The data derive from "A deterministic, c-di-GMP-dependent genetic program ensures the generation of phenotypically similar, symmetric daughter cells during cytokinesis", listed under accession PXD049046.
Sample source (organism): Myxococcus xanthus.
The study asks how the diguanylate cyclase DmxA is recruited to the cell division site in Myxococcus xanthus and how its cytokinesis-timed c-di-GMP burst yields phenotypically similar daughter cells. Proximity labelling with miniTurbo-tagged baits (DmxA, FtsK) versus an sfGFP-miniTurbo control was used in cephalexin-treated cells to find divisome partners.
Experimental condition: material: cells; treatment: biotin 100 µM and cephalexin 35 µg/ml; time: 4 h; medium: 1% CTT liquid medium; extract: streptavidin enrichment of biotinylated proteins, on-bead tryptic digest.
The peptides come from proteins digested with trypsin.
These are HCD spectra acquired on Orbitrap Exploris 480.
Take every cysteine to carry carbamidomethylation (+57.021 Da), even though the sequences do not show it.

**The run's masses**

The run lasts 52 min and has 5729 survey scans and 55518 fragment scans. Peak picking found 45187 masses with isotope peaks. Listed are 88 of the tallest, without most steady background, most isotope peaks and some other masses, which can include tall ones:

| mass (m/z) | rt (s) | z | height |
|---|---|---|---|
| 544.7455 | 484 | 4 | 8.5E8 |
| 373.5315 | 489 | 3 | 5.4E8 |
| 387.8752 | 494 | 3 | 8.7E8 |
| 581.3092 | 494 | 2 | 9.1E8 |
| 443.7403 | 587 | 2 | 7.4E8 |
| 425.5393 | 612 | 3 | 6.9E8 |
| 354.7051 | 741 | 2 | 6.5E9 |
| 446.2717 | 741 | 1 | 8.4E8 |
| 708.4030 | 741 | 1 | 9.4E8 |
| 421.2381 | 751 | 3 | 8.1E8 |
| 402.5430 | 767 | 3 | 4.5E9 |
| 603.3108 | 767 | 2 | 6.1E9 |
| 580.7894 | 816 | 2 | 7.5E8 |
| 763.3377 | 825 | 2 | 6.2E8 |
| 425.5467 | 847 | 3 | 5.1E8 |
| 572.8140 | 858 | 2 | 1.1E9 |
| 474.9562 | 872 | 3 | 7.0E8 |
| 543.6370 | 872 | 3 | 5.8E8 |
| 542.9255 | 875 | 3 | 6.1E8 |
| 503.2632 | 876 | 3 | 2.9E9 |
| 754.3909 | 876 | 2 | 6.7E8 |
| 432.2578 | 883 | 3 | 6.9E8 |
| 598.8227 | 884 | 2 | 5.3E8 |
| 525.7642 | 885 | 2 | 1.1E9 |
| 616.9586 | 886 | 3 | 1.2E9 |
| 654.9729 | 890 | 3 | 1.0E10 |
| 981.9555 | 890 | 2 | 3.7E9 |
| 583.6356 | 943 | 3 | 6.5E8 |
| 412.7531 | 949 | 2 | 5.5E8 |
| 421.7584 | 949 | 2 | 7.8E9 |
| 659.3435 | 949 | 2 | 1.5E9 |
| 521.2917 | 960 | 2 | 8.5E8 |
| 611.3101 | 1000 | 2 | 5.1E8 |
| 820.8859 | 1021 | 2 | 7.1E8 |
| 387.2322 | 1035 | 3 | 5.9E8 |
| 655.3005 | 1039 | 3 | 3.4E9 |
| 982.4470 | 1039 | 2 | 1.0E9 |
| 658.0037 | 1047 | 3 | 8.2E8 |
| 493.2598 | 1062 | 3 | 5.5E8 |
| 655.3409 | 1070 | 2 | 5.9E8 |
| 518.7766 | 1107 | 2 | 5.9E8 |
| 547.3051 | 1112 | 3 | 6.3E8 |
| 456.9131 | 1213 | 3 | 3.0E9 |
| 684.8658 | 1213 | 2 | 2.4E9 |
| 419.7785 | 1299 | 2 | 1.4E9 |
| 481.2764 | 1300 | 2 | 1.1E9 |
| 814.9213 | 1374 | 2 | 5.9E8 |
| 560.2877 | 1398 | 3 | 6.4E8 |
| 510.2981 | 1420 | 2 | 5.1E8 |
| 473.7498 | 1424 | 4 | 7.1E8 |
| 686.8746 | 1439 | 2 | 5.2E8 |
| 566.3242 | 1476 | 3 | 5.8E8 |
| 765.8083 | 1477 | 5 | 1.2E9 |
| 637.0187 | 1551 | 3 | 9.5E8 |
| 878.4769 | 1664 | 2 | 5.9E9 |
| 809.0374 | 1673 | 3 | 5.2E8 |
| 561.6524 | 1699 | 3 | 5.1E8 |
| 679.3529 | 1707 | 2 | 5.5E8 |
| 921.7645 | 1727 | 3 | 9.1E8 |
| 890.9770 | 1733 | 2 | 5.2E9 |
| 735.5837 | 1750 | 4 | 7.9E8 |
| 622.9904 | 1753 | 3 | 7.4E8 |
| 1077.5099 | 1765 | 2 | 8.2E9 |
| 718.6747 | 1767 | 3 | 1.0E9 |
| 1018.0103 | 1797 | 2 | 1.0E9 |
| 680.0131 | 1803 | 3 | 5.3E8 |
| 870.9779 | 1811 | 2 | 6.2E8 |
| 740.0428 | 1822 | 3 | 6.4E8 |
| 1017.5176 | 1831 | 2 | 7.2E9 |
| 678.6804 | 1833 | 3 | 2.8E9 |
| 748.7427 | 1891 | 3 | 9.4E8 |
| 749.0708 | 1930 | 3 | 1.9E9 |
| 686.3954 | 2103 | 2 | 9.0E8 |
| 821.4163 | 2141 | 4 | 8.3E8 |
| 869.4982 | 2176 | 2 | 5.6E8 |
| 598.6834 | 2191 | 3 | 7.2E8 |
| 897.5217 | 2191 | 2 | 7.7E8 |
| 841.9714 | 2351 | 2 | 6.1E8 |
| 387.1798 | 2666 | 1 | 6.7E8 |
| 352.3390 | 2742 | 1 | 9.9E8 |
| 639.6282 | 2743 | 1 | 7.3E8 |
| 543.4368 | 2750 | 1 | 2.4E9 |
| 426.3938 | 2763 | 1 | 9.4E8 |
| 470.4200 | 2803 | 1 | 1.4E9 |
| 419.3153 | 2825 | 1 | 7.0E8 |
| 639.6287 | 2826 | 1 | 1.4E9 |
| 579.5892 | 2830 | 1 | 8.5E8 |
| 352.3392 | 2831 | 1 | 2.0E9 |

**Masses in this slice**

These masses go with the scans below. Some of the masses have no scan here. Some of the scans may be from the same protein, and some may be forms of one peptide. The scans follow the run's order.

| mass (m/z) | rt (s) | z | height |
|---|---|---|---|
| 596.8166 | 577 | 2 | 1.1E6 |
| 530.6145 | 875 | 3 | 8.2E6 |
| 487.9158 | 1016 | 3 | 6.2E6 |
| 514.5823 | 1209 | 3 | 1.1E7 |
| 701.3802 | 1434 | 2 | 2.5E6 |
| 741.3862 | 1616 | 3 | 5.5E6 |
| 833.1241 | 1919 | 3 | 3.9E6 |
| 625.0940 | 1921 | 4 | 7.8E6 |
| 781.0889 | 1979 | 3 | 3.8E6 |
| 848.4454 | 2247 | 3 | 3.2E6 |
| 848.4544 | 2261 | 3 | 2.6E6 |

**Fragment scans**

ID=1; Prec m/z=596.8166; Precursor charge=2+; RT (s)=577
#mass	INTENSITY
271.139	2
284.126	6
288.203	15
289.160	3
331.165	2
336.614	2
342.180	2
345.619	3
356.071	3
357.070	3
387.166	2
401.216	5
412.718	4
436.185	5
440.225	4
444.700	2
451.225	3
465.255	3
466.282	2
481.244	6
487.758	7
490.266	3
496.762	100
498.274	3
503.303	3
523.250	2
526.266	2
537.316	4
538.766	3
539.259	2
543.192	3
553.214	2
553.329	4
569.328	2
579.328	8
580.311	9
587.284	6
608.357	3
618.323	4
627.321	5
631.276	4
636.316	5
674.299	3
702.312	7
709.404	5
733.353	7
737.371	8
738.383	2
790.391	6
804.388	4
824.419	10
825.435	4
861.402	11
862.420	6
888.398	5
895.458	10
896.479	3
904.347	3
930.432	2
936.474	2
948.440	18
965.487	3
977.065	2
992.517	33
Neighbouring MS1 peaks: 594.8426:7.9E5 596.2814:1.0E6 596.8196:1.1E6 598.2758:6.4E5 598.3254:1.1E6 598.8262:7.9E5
Leading candidate: TVPADTAAYKR 0.99
From: DUF3445 domain-containing protein (MXAN_7111, Q1CWJ9)
Peak identities:
m/z 466.282: y3
m/z 537.316: y4
m/z 608.357: y5
m/z 709.404: y6
m/z 824.419: y7
m/z 412.718: y7++
m/z 895.458: y8
m/z 992.517: y9
m/z 496.762: y9++
m/z 487.758: y9-H2O++
m/z 284.126: PAD internal

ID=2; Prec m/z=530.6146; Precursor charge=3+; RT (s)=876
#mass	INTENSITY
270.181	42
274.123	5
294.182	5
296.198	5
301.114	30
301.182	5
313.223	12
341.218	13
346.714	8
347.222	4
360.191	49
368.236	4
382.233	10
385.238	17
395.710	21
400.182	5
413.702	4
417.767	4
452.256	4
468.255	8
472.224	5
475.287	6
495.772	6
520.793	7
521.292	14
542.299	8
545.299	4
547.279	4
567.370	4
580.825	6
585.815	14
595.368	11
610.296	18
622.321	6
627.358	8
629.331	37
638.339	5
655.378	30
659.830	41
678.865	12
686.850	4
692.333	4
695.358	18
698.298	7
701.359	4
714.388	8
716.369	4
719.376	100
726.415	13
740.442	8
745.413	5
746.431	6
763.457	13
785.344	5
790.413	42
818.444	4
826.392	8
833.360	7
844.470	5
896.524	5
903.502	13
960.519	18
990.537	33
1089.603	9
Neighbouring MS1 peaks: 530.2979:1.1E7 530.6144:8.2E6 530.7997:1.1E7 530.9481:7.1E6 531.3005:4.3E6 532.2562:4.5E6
Leading candidate: TVNDAVSYINTHKK 0.99
From: Acyl carrier protein (acpP, Q1D342)
Peak identities:
m/z 627.358: y5
m/z 740.442: y6
m/z 903.502: y7
m/z 452.256: y7++
m/z 990.537: y8
m/z 495.772: y8++
m/z 1089.603: y9
m/z 580.825: y10++
m/z 638.339: y11++
m/z 695.358: y12++
m/z 629.331: y11-H2O++
m/z 686.850: y12-NH3++
m/z 833.360: b8-NH3
Apparently also in the isolation window: VGIAPM[+15.9949]GAVTK/2 at m/z 530.30, with b3 270.181, b4 341.218, y5 475.287, y6 622.321, y7 719.376, y8 790.413, y10 960.519

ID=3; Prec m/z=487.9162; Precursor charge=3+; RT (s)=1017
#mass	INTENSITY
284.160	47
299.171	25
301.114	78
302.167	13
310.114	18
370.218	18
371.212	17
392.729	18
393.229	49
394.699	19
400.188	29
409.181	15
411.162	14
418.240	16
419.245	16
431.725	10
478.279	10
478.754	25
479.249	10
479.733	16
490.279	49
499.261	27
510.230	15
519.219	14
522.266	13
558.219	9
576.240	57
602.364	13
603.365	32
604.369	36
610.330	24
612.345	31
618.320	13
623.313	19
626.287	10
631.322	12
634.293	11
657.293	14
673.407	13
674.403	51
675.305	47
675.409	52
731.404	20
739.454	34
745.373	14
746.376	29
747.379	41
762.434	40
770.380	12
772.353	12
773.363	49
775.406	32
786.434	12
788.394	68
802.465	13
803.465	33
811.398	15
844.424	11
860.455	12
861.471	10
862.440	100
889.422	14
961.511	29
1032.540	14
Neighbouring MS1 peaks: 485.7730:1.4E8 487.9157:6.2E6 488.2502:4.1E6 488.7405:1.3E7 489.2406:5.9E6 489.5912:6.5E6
Against scan 2, this peptide measures about 128.10 Da lighter. Moved by the same mass, divided by the ion's charge: scan 2's y5 to 499.261 (y4 here), y6 to 612.345 (y5 here), y7 to 775.406 (y6 here), y8 to 862.440 (y7 here), y8++ to 431.725 (y7++ here).
Leading candidate: TVNDAVSYINTHK 0.99
From: Acyl carrier protein (acpP, Q1D342)
Peak identities:
m/z 499.261: y4
m/z 612.345: y5
m/z 775.406: y6
m/z 862.440: y7
m/z 431.725: y7++
m/z 961.511: y8
m/z 1032.540: y9
m/z 844.424: y7-H2O

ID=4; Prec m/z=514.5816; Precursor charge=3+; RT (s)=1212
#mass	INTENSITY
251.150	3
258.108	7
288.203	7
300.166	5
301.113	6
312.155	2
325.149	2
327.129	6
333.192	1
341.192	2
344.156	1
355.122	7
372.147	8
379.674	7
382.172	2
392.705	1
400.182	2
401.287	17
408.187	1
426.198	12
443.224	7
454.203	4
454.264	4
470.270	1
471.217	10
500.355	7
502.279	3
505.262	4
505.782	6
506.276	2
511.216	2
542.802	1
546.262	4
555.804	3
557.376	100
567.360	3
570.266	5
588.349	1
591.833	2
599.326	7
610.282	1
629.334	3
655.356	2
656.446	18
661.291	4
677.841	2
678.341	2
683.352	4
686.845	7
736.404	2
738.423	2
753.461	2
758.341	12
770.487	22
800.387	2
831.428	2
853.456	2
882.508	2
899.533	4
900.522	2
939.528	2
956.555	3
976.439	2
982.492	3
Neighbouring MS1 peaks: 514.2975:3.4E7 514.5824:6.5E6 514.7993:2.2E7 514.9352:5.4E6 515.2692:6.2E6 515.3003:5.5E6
Leading candidate: HLFDGITPDNAGER 0.90
From: DUF3445 domain-containing protein (MXAN_7111, Q1CWJ9)
Peak identities:
m/z 546.262: y5
m/z 661.291: y6
m/z 758.341: y7
m/z 379.674: y7++
m/z 251.150: b2
m/z 570.266: b5
m/z 683.352: b6
m/z 392.705: b7++
m/z 344.156: y3-NH3
m/z 655.356: a6
Apparently also in the isolation window: AGENVGVLLR/2 at m/z 514.30, with b3 258.108, y2 288.203, y3 401.287, b5 471.217, y4 500.355, y5 557.376, y6 656.446, y7 770.487, y8 899.533, y9 956.555

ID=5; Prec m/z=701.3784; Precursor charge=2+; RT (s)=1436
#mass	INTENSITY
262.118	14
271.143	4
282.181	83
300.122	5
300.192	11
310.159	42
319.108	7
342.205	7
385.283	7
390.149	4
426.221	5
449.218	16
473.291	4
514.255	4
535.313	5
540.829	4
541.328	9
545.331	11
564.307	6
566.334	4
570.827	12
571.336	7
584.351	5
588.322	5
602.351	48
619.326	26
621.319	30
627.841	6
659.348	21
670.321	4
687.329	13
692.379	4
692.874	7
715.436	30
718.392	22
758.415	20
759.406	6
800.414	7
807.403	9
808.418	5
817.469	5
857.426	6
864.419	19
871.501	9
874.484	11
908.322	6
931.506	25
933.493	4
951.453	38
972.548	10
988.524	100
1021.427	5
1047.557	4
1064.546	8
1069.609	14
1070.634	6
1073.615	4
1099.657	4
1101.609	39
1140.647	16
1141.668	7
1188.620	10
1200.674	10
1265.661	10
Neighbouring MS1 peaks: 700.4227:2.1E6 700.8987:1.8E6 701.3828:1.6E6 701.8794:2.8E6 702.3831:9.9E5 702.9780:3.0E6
Leading candidate: FNAK[+226.0776]LGPSTLK 0.90
From: DUF3445 domain-containing protein (MXAN_7111, Q1CWJ9)
Peak identities:
m/z 545.331: y5
m/z 602.351: y6
m/z 715.436: y7
m/z 1069.609: y8
m/z 535.313: y8++
m/z 1140.647: y9
m/z 570.827: y9++
m/z 262.118: b2
m/z 687.329: b4
m/z 800.414: b5
m/z 619.326: b10-H2O++
m/z 692.379: parent-H2O++
m/z 692.874: parent-NH3++

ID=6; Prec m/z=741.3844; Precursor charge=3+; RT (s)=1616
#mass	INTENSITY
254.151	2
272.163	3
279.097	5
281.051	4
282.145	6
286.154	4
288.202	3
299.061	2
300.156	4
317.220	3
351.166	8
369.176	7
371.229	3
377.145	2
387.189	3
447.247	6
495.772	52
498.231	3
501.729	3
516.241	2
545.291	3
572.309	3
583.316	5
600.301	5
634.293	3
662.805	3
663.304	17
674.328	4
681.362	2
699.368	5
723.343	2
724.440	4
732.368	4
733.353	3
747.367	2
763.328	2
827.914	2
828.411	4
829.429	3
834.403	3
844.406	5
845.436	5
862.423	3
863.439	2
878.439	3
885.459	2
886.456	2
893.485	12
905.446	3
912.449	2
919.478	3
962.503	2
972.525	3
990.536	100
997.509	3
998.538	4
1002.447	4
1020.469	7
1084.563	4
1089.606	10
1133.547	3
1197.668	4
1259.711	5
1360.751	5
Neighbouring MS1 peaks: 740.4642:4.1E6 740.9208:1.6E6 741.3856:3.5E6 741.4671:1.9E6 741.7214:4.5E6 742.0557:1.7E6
Leading candidate: EVASFGGDVTGLVPPNVHEGLK 0.99
From: Phosphopantetheine adenylyltransferase (coaD, Q1D6Z1)
Peak identities:
m/z 317.220: y3
m/z 583.316: y5
m/z 893.485: y8
m/z 447.247: y8++
m/z 990.536: y9
m/z 495.772: y9++
m/z 1089.606: y10
m/z 1259.711: y12
m/z 1360.751: y13
m/z 997.509: y20++
m/z 300.156: b3
m/z 387.189: b4
m/z 763.328: b8
m/z 1020.469: b11
m/z 1133.547: b12
m/z 972.525: y9-H2O
m/z 282.145: b3-H2O
m/z 369.176: b4-H2O
m/z 516.241: b5-H2O
m/z 1002.447: b11-H2O
m/z 272.163: a3
m/z 371.229: VTGL internal
m/z 377.145: FGGD internal
m/z 634.293: PNVHEG internal
m/z 674.328: PPNVHE internal

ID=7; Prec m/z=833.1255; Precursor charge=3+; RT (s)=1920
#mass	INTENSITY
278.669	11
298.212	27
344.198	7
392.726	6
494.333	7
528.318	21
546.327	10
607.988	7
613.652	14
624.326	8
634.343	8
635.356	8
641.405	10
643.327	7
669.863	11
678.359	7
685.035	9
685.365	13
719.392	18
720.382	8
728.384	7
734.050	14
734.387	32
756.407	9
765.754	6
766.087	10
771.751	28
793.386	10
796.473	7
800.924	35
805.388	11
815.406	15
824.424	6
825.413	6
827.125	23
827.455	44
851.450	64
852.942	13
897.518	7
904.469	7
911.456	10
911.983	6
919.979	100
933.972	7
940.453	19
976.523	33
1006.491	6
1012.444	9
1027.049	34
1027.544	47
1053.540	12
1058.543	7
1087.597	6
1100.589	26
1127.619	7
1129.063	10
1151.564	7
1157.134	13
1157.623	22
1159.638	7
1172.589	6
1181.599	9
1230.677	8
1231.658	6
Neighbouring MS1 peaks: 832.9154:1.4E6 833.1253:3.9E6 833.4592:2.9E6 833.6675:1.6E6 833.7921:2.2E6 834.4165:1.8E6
Leading candidate: AILFTIHTYVAPVASEVEAPGRR 0.99
From: DUF3445 domain-containing protein (MXAN_7111, Q1CWJ9)
Peak identities:
m/z 278.669: y5++
m/z 685.365: y6
m/z 392.726: y7++
m/z 634.343: y12++
m/z 669.863: y13++
m/z 719.392: y14++
m/z 800.924: y15++
m/z 851.450: y16++
m/z 919.979: y17++
m/z 976.523: y18++
m/z 1027.049: y19++
m/z 1100.589: y20++
m/z 734.050: y20+++
m/z 1157.134: y21++
m/z 771.751: y21+++
m/z 298.212: b3
m/z 546.327: b5
m/z 796.473: b7
m/z 897.518: b8
m/z 1159.638: b10
m/z 1230.677: b11
m/z 1053.540: y10-H2O
m/z 911.456: y17-NH3++
m/z 528.318: b5-H2O
m/z 641.405: b6-H2O
m/z 827.125: parent-H2O+++
m/z 827.455: parent-NH3+++
m/z 734.387: y20+++ isotope
m/z 1027.544: y19++ isotope

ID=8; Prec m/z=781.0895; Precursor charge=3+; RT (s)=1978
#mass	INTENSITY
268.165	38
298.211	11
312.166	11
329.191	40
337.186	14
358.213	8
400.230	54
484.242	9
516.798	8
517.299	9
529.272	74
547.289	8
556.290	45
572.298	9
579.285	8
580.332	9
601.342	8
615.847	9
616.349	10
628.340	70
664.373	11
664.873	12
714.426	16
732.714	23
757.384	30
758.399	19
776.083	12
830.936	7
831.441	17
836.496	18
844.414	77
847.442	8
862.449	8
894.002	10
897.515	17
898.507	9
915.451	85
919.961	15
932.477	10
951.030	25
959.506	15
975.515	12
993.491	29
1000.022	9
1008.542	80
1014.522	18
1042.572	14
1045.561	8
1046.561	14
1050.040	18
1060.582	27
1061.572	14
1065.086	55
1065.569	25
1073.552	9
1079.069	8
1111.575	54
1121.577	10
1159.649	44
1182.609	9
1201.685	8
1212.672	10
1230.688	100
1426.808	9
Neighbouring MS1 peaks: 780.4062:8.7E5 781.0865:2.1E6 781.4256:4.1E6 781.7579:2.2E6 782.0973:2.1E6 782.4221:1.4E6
Against scan 7, this peptide measures about 156.11 Da lighter. The peaks in common include that scan's b3, b8, b10 and b11. Shifted by that mass, divided by the ion's charge: that scan's y12++ to 556.290 (y11++ here), y21++ to 1079.069 (y20++ here).
Leading candidate: AILFTIHTYVAPVASEVEAPGR 0.99
From: DUF3445 domain-containing protein (MXAN_7111, Q1CWJ9)
Peak identities:
m/z 329.191: y3
m/z 400.230: y4
m/z 529.272: y5
m/z 628.340: y6
m/z 757.384: y7
m/z 844.414: y8
m/z 915.451: y9
m/z 1014.522: y10
m/z 1111.575: y11
m/z 556.290: y11++
m/z 1182.609: y12
m/z 1079.069: y20++
m/z 298.211: b3
m/z 897.515: b8
m/z 1060.582: b9
m/z 1159.649: b10
m/z 580.332: b10++
m/z 1230.688: b11
m/z 615.847: b11++
m/z 664.373: b12++
m/z 1426.808: b13
m/z 312.166: y3-NH3
m/z 547.289: y11-H2O++
m/z 1042.572: b9-H2O
m/z 1212.672: b11-H2O
m/z 1046.561: b20-H2O++
m/z 268.165: VAP internal
m/z 484.242: PVASE internal
m/z 616.349: b11++ isotope
m/z 664.873: b12++ isotope
Apparently also in the isolation window: FPLFGDLTEHLNPDEKELTK/3 at m/z 781.73, with b3 358.213, y7 862.449, y8 959.506, y9 1073.552

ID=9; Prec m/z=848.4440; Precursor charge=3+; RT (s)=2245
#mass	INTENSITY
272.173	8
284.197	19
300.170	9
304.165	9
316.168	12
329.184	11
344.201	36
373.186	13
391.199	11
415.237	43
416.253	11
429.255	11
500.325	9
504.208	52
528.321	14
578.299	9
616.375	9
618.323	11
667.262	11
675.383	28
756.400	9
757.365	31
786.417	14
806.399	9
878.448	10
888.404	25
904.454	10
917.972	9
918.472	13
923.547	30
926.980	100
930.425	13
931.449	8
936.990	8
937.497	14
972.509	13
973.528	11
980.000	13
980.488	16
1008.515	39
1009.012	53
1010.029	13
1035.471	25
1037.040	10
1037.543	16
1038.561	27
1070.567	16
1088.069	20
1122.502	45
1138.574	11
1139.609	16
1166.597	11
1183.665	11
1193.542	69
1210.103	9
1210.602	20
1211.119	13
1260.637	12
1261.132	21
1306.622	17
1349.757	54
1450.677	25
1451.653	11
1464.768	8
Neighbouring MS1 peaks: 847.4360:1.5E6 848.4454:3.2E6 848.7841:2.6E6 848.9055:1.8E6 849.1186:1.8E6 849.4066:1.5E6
Leading candidate: MLVAIYPGSFDPLTN[+0.9840]GHLSLIQR 0.99
From: Phosphopantetheine adenylyltransferase (coaD, Q1D6Z1)
Peak identities:
m/z 616.375: y5
m/z 923.547: y8
m/z 1038.561: y9
m/z 1139.609: y10
m/z 1349.757: y12
m/z 675.383: y12++
m/z 1464.768: y13
m/z 878.448: y16++
m/z 926.980: y17++
m/z 1008.515: y18++
m/z 344.201: b3
m/z 415.237: b4
m/z 528.321: b5
m/z 917.972: y17-H2O++
m/z 918.472: y17-NH3++
m/z 500.325: a5
m/z 284.197: LVA internal
m/z 504.208: PGSFD internal
m/z 1009.012: y18++ isotope

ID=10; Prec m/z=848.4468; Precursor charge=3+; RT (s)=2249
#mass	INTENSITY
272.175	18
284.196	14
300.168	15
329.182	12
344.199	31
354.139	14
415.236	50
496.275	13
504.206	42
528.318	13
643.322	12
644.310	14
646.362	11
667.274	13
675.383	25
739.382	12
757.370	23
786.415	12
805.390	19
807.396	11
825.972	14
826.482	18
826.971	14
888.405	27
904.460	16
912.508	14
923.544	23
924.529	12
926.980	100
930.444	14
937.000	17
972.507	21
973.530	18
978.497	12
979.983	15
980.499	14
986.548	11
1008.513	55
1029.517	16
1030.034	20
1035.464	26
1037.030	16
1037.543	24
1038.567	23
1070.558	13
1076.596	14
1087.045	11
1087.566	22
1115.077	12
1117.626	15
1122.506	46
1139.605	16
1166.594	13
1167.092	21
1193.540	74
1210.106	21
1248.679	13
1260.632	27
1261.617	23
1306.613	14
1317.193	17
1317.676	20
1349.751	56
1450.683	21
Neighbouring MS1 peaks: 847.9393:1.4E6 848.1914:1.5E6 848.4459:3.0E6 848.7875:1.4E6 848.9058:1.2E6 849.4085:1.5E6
Same precursor as scan 9 and at about the same time. Recurring here: scan 9's b5, y8, y9, y10, y12, y12++, y17++ and y18++.
Leading candidate: MLVAIYPGSFDPLTN[+0.9840]GHLSLIQR 0.90
From: Phosphopantetheine adenylyltransferase (coaD, Q1D6Z1)
Peak identities:
m/z 923.544: y8
m/z 1038.567: y9
m/z 1139.605: y10
m/z 1349.751: y12
m/z 675.383: y12++
m/z 926.980: y17++
m/z 1008.513: y18++
m/z 344.199: b3
m/z 415.236: b4
m/z 528.318: b5
m/z 284.196: LVA internal
m/z 504.206: PGSFD internal

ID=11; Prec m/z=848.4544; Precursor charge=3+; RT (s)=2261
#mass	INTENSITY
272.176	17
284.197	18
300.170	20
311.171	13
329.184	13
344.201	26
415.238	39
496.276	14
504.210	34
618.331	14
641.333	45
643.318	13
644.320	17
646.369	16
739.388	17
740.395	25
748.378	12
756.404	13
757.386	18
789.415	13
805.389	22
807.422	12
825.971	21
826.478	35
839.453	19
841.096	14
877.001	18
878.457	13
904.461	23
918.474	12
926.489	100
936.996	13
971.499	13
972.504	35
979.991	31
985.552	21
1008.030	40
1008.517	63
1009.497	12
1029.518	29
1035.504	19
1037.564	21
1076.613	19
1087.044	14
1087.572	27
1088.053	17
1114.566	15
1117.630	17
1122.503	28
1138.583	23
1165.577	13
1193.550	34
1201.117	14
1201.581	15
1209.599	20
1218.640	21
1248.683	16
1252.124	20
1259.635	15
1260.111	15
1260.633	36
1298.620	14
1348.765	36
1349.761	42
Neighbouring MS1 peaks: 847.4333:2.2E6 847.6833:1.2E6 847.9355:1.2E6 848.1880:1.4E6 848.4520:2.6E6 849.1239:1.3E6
Leading candidate: MLVAIYPGSFDPLTNGHLSLIQR isolated at M+1 0.60
From: Phosphopantetheine adenylyltransferase (coaD, Q1D6Z1), if the peptide is right
Peak identities:
m/z 1348.765: y12
m/z 926.489: y17++
m/z 1008.030: y18++
m/z 344.201: b3
m/z 415.238: b4
m/z 1349.761: y12 isotope

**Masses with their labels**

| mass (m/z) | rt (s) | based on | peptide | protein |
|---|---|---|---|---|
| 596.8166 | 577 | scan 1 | TVPADTAAYKR | DUF3445 domain-containing protein (Q1CWJ9) |
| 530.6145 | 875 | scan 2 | TVNDAVSYINTHKK | acpP |
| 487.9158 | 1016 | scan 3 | TVNDAVSYINTHK | acpP |
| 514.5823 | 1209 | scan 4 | HLFDGITPDNAGER | DUF3445 domain-containing protein (Q1CWJ9) |
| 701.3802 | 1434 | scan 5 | FNAK[+226.0776]LGPSTLK | DUF3445 domain-containing protein (Q1CWJ9) |
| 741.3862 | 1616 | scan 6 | EVASFGGDVTGLVPPNVHEGLK | coaD |
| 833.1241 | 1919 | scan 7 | AILFTIHTYVAPVASEVEAPGRR | DUF3445 domain-containing protein (Q1CWJ9) |
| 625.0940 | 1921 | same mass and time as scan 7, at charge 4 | AILFTIHTYVAPVASEVEAPGRR | DUF3445 domain-containing protein (Q1CWJ9) |
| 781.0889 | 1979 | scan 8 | AILFTIHTYVAPVASEVEAPGR | DUF3445 domain-containing protein (Q1CWJ9) |
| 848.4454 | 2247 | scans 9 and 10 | MLVAIYPGSFDPLTN[+0.9840]GHLSLIQR | coaD |
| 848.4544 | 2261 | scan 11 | MLVAIYPGSFDPLTNGHLSLIQR isolated at M+1 (uncertain) | coaD, if the peptide is right |

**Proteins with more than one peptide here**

- Scans 1, 4, 5, 7 and 8: 5 peptides of DUF3445 domain-containing protein (MXAN_7111, Q1CWJ9). These scans cover residues 172-182, 218-231, 249-271 and 280-290 of its 313 residues.
- Scans 2 and 3: 2 peptides of Acyl carrier protein (acpP, Q1D342). These scans cover residues 67-80 of its 80 residues.
- Scans 6, 9 and 10: 2 peptides of Phosphopantetheine adenylyltransferase (coaD, Q1D6Z1). These scans cover residues 1-23 and 132-153 of its 160 residues. Scan 11 may belong here too.